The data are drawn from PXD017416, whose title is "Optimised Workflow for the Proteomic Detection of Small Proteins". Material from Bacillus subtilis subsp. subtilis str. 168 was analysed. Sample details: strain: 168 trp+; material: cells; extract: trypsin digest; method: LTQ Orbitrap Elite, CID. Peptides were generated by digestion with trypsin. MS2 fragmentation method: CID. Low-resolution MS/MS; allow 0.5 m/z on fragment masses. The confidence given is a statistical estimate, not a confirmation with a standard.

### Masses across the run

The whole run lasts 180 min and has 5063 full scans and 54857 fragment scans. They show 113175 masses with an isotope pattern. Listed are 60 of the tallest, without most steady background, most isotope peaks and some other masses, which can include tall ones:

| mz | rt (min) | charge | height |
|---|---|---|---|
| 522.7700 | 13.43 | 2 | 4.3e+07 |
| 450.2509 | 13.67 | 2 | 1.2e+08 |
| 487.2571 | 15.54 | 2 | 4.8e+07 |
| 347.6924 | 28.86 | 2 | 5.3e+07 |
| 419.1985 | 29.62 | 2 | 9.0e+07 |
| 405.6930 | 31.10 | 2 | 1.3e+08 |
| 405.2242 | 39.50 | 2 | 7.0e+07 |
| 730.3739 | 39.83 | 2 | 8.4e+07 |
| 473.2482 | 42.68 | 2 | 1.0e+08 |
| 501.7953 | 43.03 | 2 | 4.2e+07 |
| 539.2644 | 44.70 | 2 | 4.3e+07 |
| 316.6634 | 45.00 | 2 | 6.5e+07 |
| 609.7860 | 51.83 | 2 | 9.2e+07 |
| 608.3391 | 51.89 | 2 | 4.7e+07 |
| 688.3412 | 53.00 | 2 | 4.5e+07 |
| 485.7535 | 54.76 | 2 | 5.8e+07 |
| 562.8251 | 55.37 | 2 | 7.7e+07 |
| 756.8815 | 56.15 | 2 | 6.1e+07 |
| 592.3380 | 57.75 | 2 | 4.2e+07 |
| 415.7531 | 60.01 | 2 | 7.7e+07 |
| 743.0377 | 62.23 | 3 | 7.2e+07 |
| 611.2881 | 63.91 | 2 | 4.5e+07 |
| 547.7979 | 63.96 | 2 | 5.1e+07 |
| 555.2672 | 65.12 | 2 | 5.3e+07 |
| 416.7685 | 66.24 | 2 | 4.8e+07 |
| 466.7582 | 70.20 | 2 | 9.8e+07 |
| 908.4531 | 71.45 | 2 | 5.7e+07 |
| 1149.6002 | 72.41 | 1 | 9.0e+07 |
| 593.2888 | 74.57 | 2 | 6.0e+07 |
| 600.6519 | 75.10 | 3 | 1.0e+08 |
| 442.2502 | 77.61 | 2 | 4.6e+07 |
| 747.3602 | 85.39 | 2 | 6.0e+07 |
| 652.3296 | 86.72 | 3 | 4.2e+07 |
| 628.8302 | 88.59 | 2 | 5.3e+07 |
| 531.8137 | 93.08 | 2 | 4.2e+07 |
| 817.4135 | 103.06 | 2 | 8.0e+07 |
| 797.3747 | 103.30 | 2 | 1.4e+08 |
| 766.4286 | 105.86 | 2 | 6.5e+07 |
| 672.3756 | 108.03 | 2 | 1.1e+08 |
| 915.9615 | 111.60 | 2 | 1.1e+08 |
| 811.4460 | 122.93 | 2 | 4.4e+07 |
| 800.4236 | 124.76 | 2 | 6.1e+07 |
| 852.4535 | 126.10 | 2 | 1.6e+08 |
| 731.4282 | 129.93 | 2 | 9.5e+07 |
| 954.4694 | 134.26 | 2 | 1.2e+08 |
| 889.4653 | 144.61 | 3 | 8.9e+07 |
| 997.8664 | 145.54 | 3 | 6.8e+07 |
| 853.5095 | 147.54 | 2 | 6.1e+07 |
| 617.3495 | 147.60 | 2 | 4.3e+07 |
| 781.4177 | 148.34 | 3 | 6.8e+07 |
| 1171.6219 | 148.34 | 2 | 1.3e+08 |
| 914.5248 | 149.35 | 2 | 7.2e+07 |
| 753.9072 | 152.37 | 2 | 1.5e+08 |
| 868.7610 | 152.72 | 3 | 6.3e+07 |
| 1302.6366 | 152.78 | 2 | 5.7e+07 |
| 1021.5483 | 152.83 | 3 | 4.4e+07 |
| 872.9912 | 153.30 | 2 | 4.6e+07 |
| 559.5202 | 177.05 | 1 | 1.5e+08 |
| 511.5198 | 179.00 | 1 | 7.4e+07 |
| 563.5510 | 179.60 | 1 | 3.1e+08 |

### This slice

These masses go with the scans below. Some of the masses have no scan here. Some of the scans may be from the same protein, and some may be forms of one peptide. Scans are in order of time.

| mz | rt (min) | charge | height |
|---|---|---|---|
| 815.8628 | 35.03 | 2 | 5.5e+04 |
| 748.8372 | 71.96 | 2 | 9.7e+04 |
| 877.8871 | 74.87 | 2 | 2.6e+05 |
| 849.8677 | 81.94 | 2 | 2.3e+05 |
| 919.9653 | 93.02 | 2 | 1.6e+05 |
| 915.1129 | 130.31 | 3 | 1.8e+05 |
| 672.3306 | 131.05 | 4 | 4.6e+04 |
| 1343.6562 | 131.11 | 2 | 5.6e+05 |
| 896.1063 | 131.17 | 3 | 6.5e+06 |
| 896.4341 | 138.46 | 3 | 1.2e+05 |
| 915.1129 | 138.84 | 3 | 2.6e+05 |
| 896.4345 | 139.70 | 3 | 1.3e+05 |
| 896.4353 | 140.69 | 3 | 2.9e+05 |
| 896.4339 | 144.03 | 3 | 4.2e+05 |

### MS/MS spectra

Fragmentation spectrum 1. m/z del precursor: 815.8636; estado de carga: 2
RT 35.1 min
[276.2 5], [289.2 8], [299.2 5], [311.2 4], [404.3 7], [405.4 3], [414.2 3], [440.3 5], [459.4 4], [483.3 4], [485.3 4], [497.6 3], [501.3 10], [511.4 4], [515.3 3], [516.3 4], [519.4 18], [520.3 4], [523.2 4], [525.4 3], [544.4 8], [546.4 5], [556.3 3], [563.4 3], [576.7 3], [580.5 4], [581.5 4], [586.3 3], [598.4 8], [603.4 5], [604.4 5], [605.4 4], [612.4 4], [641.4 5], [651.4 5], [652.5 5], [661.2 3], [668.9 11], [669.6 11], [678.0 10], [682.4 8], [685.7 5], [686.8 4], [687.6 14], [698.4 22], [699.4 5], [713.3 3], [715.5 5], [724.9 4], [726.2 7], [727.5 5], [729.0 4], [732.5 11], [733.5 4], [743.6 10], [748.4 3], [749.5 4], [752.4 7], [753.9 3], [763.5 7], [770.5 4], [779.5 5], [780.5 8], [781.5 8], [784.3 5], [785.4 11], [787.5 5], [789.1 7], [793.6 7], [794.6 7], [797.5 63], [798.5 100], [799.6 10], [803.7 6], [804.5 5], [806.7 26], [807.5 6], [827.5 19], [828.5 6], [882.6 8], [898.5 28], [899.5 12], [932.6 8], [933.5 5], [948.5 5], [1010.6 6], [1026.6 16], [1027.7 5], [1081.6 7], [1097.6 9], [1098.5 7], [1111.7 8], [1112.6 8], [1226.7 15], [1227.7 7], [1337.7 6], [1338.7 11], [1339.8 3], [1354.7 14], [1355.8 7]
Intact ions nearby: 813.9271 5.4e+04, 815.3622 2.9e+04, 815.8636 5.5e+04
ID: none found

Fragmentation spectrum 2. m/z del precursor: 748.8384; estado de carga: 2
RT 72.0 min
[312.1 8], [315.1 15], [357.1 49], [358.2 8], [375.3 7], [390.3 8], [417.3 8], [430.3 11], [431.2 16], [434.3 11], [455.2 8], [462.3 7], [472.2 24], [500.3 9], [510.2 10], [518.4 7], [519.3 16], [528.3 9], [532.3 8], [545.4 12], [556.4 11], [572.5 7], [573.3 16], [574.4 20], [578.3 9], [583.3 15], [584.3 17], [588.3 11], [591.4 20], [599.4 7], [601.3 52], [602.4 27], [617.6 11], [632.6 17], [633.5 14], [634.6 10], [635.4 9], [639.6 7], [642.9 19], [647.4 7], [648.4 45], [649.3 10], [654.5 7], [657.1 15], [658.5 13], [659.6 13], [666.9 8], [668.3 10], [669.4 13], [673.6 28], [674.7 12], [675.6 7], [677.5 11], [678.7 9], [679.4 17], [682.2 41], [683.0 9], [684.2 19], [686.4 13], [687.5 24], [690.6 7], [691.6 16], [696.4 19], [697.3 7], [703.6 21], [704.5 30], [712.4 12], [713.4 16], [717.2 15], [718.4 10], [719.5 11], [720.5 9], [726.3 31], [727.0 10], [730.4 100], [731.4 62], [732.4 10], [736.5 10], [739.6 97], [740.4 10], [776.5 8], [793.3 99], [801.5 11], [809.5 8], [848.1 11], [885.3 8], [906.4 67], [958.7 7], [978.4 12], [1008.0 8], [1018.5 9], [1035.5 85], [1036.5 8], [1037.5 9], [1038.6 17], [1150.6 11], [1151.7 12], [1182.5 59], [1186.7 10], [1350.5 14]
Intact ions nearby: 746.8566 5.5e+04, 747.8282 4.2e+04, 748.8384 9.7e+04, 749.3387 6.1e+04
ID: SNLFEINC(+57.02)NEEK
Chance of being right: 99%
From: Immunity protein WapI (wapI, Q07836)
Ions assigned:
ion	m/z
b3	315.1
a4	434.3
b4	462.3
y8++	518.4
y4	519.3
b5-H2O	573.3
b5	591.4
y10++	648.4
y5	679.4
b6-H2O	686.4
b6	704.5
precursor-H2O++	739.6
y6	793.3
b7-NH3	801.5
y7	906.4
b8	978.4
y8	1035.5
y8 isotope	1036.5
y9	1182.5

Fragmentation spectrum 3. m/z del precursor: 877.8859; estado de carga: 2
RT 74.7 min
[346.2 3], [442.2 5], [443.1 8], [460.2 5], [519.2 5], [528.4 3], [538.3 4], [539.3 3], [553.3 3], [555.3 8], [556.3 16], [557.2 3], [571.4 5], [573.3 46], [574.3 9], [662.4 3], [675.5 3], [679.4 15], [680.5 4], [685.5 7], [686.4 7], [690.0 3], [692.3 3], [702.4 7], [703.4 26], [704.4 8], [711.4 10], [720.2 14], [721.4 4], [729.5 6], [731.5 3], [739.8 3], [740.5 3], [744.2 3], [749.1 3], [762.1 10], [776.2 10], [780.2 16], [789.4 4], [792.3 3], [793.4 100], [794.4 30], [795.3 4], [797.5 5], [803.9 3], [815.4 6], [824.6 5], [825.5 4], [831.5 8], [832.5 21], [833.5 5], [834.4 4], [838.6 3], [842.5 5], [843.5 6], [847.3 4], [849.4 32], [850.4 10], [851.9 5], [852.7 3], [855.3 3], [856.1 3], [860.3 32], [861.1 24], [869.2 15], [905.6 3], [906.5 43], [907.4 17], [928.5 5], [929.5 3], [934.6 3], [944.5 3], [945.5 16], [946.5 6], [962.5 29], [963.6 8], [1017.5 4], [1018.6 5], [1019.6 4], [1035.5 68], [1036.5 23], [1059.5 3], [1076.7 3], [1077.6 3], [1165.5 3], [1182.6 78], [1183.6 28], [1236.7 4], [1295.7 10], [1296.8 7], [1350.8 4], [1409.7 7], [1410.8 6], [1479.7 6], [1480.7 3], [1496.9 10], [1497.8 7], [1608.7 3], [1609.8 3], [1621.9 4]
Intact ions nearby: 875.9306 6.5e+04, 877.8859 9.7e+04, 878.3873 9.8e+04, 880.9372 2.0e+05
Compared with scan 2, this peptide measures about 258.10 Da heavier. Recurring here: scan 2's y4, y5, y6, y7, y8 and y9. Shifted by that mass: scan 2's b3 to 573.3 (b5 here), b4 to 720.2 (b6 here), b5 to 849.4 (b7 here), b6 to 962.5 (b8 here), b8 to 1236.7 (b10 here).
ID: (+57.02)-SNSNLFEINC(+57.02)NEEK
Chance of being right: 65%
From: Immunity protein WapI (wapI, Q07836), if the peptide is right
Ions assigned:
ion	m/z
b3	346.2
b4-H2O	442.2
b4-NH3	443.1
b4	460.2
y4	519.2
b5-H2O	555.3
b5-NH3	556.3
b5-NH3 isotope	557.2
b5	573.3
b5 isotope	574.3
y5-NH3	662.4
y5	679.4
y5 isotope	680.5
a6	692.3
b6-H2O	702.4
b6-NH3	703.4
b6-NH3 isotope	704.4
b6	720.2
b6 isotope	721.4
y6	793.4
y6 isotope	794.4
b7-H2O	831.5
b7-NH3	832.5
b7-NH3 isotope	833.5
b7	849.4
b7 isotope	850.4
precursor-H2O++	869.2
y7	906.5
y7 isotope	907.4
b8-H2O	944.5
b8-NH3	945.5
b8-NH3 isotope	946.5
b8	962.5
b8 isotope	963.6
y8-H2O	1017.5
y8	1035.5
y8 isotope	1036.5
b9-NH3	1059.5
y9-NH3	1165.5
y9	1182.6
y9 isotope	1183.6
b10	1236.7
y10	1295.7
y10 isotope	1296.8
b11	1350.8
y11	1409.7
y11 isotope	1410.8
y12	1496.9
y12 isotope	1497.8
b13	1608.7
b13 isotope	1609.8

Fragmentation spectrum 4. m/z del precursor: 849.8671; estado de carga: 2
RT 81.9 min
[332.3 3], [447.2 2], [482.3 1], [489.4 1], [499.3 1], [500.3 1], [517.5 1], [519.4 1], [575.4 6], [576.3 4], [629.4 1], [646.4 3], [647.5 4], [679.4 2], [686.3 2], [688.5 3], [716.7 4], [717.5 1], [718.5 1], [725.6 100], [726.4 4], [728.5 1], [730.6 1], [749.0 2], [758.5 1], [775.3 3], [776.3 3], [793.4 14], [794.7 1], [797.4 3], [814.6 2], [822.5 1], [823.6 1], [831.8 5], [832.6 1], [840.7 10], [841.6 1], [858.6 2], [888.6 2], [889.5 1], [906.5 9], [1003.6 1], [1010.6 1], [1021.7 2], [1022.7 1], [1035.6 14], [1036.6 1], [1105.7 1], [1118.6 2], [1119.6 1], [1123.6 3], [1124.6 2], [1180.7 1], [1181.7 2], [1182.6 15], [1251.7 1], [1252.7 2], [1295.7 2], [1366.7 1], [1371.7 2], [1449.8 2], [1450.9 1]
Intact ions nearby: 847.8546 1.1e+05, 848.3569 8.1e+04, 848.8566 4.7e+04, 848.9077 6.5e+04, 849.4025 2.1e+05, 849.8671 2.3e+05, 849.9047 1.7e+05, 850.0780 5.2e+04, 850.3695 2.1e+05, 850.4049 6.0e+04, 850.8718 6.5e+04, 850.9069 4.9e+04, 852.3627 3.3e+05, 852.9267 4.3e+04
Compared with scan 2, this peptide measures about 202.06 Da heavier. Recurring here: that scan's y5, y8 and y9.
ID: SN(+0.98)SNLFEINC(+57.02)NEEK
Chance of being right: 70%
Next best: SNSN(+0.98)LFEINC(+57.02)NEEK 25%
From: Immunity protein WapI (wapI, Q07836)
Ions assigned (best match):
ion	m/z
b6-H2O	646.4
b6-NH3	647.5
y5	679.4
y6 or b7	793.4
y13-H2O++	797.4
precursor-H2O++	840.7
y7 or b8	906.5
y8	1035.6
y8 isotope	1036.6
y9	1182.6
y10	1295.7

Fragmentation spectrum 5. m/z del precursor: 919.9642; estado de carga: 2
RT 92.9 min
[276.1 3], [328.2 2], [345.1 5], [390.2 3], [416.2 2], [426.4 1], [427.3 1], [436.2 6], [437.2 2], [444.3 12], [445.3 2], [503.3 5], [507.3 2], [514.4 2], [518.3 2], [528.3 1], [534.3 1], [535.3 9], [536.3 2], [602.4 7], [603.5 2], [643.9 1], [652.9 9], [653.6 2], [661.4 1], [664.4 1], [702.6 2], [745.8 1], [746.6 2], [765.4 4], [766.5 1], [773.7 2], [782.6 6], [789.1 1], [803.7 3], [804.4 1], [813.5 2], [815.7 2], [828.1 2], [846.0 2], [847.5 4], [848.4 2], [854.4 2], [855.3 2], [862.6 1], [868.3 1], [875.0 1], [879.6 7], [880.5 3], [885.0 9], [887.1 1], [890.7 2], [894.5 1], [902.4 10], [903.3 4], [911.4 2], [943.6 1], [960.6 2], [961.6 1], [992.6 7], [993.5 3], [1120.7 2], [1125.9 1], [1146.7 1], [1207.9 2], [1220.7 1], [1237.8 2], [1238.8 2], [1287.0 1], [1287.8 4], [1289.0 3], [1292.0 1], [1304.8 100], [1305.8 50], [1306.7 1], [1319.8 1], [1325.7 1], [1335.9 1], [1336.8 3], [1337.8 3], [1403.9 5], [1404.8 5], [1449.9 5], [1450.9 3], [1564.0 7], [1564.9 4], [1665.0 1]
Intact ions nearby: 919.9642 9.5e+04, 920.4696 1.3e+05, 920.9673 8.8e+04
ID: FQC(+57.02)VPSQINYVINTR
Chance of being right: 99%
From: Transcriptional regulator CtsR (ctsR, P37568)
Ions assigned:
ion	m/z
y3	390.2
b3	436.2
b3 isotope	437.2
y4	503.3
a4	507.3
b4	535.3
b4 isotope	536.3
y5	602.4
y5 isotope	603.5
y11++	652.9
y6	765.4
y6 isotope	766.5
y13++	782.6
b7	847.5
b7 isotope	848.4
y7	879.6
y7 isotope	880.5
b8	960.6
b8 isotope	961.6
y8	992.6
y8 isotope	993.5
y9	1120.7
y10	1207.9
b10	1237.8
b10 isotope	1238.8
y11-NH3	1287.8
y11-NH3 isotope	1289.0
y11	1304.8
y11 isotope	1305.8
b11	1336.8
b11 isotope	1337.8
y12	1403.9
y12 isotope	1404.8
b12	1449.9
b12 isotope	1450.9

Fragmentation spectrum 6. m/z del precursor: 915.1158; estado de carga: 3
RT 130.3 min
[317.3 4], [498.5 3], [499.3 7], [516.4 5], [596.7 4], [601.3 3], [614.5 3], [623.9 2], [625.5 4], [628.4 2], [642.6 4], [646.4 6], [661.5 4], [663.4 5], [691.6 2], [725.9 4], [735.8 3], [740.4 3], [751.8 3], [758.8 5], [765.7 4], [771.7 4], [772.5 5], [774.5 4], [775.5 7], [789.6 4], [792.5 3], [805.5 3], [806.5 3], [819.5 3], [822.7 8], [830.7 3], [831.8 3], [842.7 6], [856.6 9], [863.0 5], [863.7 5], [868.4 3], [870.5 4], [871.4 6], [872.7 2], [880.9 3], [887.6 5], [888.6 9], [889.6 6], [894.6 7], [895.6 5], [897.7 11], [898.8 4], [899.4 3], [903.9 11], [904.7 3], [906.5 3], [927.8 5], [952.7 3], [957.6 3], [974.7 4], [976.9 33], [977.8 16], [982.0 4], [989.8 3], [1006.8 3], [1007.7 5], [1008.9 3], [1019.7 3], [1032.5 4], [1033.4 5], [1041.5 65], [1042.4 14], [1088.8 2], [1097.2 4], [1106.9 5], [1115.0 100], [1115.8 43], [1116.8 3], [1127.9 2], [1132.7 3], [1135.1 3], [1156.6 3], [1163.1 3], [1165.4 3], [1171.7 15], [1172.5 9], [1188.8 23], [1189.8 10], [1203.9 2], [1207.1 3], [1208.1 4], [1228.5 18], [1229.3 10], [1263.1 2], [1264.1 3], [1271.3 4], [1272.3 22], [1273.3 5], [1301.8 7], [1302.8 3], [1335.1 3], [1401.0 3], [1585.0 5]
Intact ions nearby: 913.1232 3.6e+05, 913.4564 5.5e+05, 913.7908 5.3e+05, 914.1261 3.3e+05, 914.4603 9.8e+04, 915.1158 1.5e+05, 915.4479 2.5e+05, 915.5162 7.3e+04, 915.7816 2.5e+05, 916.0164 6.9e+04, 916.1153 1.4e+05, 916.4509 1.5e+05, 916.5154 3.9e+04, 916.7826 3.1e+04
ID: SNSNLFEINC(+57.02)NEEK(+57.02)LESFVTALK
Chance of being right: 45%
Next best: SNSNLFEINC(+57.02)NEE(+57.02)KLESFVTALK 25%; SNSNLFEINC(+57.02)NE(+57.02)EKLESFVTALK 20%
From: Immunity protein WapI (wapI, Q07836)
Ions assigned (best match):
ion	m/z
b6	663.4
y12++	725.9
b7	792.5
y14++	863.0
y8	894.6
y16++	976.9
y18++	1115.0
b19++	1156.6
b20++	1207.1
y20++	1228.5

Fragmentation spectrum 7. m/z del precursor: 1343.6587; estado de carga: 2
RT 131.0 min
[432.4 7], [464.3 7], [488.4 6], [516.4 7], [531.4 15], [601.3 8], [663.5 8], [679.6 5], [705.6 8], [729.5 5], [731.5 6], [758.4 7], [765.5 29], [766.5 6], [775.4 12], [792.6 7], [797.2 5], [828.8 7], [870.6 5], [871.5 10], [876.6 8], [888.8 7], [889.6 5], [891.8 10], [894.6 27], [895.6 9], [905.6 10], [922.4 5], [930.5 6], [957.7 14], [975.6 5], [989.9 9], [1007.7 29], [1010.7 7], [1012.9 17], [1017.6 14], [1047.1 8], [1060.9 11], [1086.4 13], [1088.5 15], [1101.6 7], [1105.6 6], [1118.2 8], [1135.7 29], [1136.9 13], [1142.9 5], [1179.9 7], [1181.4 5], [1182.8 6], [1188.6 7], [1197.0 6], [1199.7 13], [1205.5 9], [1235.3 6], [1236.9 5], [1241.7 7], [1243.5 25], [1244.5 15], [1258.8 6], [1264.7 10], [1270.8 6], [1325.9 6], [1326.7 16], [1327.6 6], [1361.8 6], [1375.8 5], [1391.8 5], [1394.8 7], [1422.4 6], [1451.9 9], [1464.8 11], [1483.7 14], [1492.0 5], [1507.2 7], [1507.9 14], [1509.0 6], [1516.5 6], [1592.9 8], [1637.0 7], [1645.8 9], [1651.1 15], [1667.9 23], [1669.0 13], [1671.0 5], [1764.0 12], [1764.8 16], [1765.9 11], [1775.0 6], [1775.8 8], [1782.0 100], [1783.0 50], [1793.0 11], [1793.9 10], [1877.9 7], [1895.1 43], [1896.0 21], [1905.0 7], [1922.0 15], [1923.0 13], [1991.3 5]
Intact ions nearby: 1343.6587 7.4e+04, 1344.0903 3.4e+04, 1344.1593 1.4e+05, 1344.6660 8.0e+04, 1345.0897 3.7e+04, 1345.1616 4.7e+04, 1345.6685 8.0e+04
ID: SNSNLFEINC(+57.02)NEEKLESFVTALK
Chance of being right: 99%
From: Immunity protein WapI (wapI, Q07836)
Ions assigned:
ion	m/z
y4	432.4
a5	488.4
b5	516.4
y5	531.4
b6	663.5
y7	765.5
y7 isotope	766.5
b7-NH3	775.4
y8-H2O	876.6
y15++	891.8
y8	894.6
y8 isotope	895.6
b8	905.6
y9	1007.7
y17++	1012.9
y18++	1086.4
y10	1135.7
y10 isotope	1136.9
y20++	1199.7
y21++	1243.5
y11	1264.7
y12-H2O	1375.8
y13	1507.9
y13 isotope	1509.0
y14	1667.9
y14 isotope	1669.0
y15-H2O	1764.0
b15-H2O	1775.0
b15-NH3	1775.8
y15	1782.0
y15 isotope	1783.0
b15	1793.0
b15 isotope	1793.9
y16-NH3	1877.9
y16	1895.1
y16 isotope	1896.0
b16-NH3	1905.0
b16	1922.0
b16 isotope	1923.0

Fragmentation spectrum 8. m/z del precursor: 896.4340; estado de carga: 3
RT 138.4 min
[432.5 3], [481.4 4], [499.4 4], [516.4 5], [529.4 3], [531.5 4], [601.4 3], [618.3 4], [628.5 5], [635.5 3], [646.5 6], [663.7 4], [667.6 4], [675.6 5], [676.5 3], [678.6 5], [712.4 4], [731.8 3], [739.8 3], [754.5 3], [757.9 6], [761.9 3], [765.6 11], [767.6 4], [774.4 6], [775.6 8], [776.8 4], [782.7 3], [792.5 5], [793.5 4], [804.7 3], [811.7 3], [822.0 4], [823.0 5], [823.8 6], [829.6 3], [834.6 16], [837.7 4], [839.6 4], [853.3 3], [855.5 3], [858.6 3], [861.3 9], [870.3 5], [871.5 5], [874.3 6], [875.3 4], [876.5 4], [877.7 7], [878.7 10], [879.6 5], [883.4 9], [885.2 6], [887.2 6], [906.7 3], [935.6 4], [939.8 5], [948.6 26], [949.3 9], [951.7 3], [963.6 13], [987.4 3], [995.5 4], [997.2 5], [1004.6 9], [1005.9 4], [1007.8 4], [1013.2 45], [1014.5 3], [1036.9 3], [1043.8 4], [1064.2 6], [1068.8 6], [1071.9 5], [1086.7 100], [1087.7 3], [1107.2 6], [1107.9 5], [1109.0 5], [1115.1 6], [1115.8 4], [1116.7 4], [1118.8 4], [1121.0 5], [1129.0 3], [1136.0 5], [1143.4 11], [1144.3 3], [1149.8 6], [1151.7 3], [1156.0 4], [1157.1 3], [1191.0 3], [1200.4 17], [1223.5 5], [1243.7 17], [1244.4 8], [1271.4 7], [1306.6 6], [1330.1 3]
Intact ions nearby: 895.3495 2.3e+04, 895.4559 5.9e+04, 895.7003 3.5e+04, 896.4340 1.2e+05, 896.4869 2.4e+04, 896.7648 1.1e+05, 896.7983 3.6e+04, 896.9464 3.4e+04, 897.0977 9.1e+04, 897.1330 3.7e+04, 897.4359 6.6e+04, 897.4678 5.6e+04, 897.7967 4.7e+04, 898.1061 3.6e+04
Relative to scan 7, the neutral mass is about 0.98 Da heavier. Recurring here: scan 7's y5, y7, y17++, y18++ and y21++.
ID: SNSNLFEIN(+0.98)C(+57.02)NEEKLESFVTALK
Chance of being right: 75%
Next best: SNSNLFEINC(+57.02)N(+0.98)EEKLESFVTALK 20%
From: Immunity protein WapI (wapI, Q07836)
Ions assigned (best match):
ion	m/z
y5	531.5
y7	765.6
y14++	834.6
y15-NH3++ or y15-H2O++	883.4
y16++	948.6
y17++	1013.2
y18++	1086.7
y19++	1143.4
y20++	1200.4
y21++	1243.7

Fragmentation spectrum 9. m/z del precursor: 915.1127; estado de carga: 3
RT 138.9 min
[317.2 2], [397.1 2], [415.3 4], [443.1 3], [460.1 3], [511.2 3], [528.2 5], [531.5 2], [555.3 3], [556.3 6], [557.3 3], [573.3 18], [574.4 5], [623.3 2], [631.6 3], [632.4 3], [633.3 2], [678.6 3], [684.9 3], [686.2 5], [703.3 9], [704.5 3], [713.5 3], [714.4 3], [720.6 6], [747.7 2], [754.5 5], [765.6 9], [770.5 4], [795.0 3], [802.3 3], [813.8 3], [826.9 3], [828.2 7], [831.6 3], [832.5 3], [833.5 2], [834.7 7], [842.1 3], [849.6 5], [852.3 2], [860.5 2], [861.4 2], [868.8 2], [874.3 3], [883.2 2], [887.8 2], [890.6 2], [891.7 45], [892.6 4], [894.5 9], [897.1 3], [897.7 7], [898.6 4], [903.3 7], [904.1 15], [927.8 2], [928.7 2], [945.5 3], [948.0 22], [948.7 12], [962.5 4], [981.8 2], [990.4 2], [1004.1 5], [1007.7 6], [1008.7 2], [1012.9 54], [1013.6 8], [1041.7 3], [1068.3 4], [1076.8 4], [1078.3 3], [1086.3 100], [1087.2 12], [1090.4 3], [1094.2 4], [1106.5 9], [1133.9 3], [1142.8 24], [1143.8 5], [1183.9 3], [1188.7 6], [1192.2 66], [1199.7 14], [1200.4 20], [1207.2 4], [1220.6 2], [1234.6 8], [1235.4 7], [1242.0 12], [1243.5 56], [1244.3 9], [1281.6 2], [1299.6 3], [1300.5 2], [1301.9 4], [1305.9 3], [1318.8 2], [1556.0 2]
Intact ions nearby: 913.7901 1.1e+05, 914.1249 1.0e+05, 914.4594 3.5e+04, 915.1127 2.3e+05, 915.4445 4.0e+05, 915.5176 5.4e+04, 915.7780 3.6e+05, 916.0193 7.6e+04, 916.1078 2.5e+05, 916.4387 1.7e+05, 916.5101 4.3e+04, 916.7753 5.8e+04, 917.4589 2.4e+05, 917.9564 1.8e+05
Compared with scan 7, the neutral mass is about 57.01 Da heavier. The peaks in common include scan 7's y7, y8, y9, y15++, y17++, y18++, y20++ and y21++. Shifted by that mass: scan 7's b5 to 573.3, b8 to 962.5.
ID: (+57.02)-SNSNLFEINC(+57.02)NEEKLESFVTALK
Chance of being right: 75%
From: Immunity protein WapI (wapI, Q07836), if the peptide is right
Ions assigned:
ion	m/z
b4-NH3	443.1
b4	460.1
y5	531.5
b5-H2O	555.3
b5-NH3	556.3
b5-NH3 isotope	557.3
b5	573.3
b5 isotope	574.4
y6	678.6
b6-NH3	703.3
b6-NH3 isotope	704.5
y13++	754.5
y7	765.6
y15++	891.7
y8	894.5
y16++	948.0
b8	962.5
y9	1007.7
y9 isotope	1008.7
y17++	1012.9
y18++	1086.3
y19++	1142.8
y20++	1199.7
b20++	1207.2
y21++	1243.5

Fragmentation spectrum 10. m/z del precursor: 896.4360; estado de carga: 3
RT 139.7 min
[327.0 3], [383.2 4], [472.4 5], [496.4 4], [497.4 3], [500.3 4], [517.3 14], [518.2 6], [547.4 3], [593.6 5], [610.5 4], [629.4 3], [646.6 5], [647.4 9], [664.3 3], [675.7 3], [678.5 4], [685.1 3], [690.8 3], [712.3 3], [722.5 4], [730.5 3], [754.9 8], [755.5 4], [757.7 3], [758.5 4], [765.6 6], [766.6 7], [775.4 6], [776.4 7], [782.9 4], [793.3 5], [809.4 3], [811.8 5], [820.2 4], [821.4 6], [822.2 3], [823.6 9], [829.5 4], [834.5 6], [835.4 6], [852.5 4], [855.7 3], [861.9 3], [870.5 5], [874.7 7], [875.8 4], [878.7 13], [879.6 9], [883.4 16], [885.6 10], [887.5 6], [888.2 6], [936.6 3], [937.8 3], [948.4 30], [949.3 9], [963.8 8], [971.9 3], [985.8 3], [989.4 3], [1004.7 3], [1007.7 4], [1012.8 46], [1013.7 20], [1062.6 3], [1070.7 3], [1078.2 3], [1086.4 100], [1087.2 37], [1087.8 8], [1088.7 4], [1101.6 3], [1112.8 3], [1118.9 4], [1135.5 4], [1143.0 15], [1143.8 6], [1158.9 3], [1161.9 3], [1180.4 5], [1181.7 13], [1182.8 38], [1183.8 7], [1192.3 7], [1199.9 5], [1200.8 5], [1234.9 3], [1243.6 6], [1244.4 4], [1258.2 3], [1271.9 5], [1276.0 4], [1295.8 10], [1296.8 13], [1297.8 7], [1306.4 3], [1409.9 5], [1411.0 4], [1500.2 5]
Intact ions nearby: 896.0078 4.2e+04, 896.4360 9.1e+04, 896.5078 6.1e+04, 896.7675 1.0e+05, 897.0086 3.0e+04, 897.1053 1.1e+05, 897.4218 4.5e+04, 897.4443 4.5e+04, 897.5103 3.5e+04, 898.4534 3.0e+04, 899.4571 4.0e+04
Against scan 7, this peptide measures about 0.98 Da heavier. The peaks in common include that scan's y9, y17++ and y18++.
ID: SNSN(+0.98)LFEINC(+57.02)NEEKLESFVTALK
Chance of being right: 55%
Next best: SN(+0.98)SNLFEINC(+57.02)NEEKLESFVTALK 30%
From: Immunity protein WapI (wapI, Q07836), if the peptide is right
Ions assigned (best match):
ion	m/z
b5	517.3
b5 isotope	518.2
b6-NH3	647.4
b6	664.3
y6	678.5
b7-H2O	775.4
b7	793.3
y21-H2O+++	823.6
y14++	834.5
y16++	948.4
y9	1007.7
y17++	1012.8
y18++	1086.4
y19++	1143.0
b10	1180.4

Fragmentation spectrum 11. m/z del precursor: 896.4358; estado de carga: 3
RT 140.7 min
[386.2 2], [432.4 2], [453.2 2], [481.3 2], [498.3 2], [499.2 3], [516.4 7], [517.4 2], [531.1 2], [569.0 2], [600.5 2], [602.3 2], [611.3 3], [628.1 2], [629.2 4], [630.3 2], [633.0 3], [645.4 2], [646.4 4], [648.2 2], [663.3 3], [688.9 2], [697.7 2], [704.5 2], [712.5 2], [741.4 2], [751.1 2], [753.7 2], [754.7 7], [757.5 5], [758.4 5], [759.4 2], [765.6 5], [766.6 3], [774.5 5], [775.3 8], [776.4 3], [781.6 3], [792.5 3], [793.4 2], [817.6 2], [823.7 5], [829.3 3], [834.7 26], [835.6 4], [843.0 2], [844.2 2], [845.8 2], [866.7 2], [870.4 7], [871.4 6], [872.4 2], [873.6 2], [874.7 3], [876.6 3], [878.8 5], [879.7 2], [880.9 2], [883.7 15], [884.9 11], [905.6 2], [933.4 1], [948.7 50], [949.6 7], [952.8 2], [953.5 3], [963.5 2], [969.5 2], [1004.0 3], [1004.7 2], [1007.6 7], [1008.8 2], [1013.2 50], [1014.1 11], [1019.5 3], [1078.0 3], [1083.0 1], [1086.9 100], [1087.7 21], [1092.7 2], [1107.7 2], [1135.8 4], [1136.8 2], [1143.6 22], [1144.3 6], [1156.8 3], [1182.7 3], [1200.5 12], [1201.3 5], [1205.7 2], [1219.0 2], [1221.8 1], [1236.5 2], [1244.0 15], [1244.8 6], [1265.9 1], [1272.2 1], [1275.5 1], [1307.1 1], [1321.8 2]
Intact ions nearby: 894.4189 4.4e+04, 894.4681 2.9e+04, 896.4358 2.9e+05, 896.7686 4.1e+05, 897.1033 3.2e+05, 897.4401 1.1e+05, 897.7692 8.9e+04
Against scan 7, this peptide measures about 0.98 Da heavier. Shared peaks include that scan's b5, b6, b8, y9, y17++ and y21++.
ID: SNSNLFEINC(+57.02)N(+0.98)EEKLESFVTALK
Chance of being right: 70%
Next best: SNSNLFEIN(+0.98)C(+57.02)NEEKLESFVTALK 15%
From: Immunity protein WapI (wapI, Q07836)
Ions assigned (best match):
ion	m/z
b5-NH3	499.2
b5	516.4
b5 isotope	517.4
b6	663.3
b7-NH3	775.3
b7-NH3 isotope	776.4
b7	792.5
y14++	834.7
b8	905.6
y16++	948.7
y9	1007.6
y9 isotope	1008.8
y17++	1013.2
b9	1019.5
y18++	1086.9
y19++	1143.6
y20++	1200.5
y21++	1244.0

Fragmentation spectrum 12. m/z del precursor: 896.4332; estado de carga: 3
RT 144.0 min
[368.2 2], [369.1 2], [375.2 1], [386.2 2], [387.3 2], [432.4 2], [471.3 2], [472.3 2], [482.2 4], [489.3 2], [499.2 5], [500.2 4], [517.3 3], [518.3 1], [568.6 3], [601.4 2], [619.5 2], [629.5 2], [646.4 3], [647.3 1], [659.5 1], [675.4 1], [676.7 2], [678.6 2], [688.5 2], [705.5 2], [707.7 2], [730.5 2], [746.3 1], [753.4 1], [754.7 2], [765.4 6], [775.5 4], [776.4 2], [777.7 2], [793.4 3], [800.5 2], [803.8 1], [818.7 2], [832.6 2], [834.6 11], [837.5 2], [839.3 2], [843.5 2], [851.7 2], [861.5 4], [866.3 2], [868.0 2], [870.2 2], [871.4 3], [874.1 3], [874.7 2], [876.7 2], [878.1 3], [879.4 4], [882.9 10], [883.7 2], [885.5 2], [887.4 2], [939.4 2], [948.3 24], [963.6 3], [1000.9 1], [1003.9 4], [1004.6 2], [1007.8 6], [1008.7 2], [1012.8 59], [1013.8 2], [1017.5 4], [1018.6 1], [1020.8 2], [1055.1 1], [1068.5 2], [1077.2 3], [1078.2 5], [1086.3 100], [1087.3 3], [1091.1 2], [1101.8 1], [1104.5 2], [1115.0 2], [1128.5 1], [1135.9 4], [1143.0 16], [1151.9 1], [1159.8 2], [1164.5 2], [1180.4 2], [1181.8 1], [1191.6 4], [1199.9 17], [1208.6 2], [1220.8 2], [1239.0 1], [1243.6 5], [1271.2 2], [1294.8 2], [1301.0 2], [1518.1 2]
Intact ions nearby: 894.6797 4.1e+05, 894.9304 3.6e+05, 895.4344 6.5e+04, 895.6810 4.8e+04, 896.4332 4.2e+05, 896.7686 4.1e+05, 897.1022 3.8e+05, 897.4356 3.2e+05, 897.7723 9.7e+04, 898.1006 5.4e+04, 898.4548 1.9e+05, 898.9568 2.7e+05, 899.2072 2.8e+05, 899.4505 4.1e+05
Relative to scan 7, the neutral mass is about 0.97 Da heavier. Recurring here: scan 7's y9, y10, y17++, y18++ and y20++.
ID: SNSN(+0.98)LFEINC(+57.02)NEEKLESFVTALK
Chance of being right: 65%
Next best: SN(+0.98)SNLFEINC(+57.02)NEEKLESFVTALK 15%; SNSNLFEIN(+0.98)C(+57.02)NEEKLESFVTALK 10%
From: Immunity protein WapI (wapI, Q07836)
Ions assigned (best match):
ion	m/z
b4-H2O	386.2
b5	517.3
y10++	568.6
b6-H2O	646.4
b6-H2O isotope	647.3
y13++	754.7
b7-H2O	775.5
b7	793.4
y14++	834.6
y8-H2O	876.7
y15-H2O++ or y15-NH3++	882.9
y16++	948.3
y9	1007.8
y9 isotope	1008.7
y17++	1012.8
b9	1020.8
y18++	1086.3
y10	1135.9
y19++	1143.0
y20++	1199.9
b22++	1271.2

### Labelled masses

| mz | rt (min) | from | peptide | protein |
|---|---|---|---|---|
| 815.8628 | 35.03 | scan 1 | unassigned | - |
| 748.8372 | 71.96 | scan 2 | SNLFEINC(+57.02)NEEK | wapI |
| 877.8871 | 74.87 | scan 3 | (+57.02)-SNSNLFEINC(+57.02)NEEK (uncertain) | wapI, if the peptide is right |
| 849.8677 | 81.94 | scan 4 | SN(+0.98)SNLFEINC(+57.02)NEEK (site uncertain) | wapI |
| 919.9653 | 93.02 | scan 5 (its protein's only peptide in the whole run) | FQC(+57.02)VPSQINYVINTR | ctsR (rests on one peptide) |
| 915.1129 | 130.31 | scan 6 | SNSNLFEINC(+57.02)NEEK(+57.02)LESFVTALK (site uncertain) | wapI |
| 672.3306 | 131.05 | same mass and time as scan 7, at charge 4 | SNSNLFEINC(+57.02)NEEKLESFVTALK | wapI |
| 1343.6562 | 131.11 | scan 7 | SNSNLFEINC(+57.02)NEEKLESFVTALK | wapI |
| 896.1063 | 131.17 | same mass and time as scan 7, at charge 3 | SNSNLFEINC(+57.02)NEEKLESFVTALK | wapI |
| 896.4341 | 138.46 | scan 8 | SNSNLFEIN(+0.98)C(+57.02)NEEKLESFVTALK (site uncertain) | wapI |
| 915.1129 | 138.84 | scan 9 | (+57.02)-SNSNLFEINC(+57.02)NEEKLESFVTALK (uncertain) | wapI, if the peptide is right |
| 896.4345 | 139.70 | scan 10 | SNSN(+0.98)LFEINC(+57.02)NEEKLESFVTALK (uncertain) | wapI, if the peptide is right |
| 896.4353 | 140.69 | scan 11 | SNSNLFEINC(+57.02)N(+0.98)EEKLESFVTALK (site uncertain) | wapI |
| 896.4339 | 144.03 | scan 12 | SNSN(+0.98)LFEINC(+57.02)NEEKLESFVTALK (site uncertain) | wapI |

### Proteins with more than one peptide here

- Scans 2, 4, 6, 7, 8, 11 and 12: 3 peptides of Immunity protein WapI (wapI, Q07836). These scans cover residues 107-129 of its 142 residues. Scans 3, 9 and 10 may belong here too.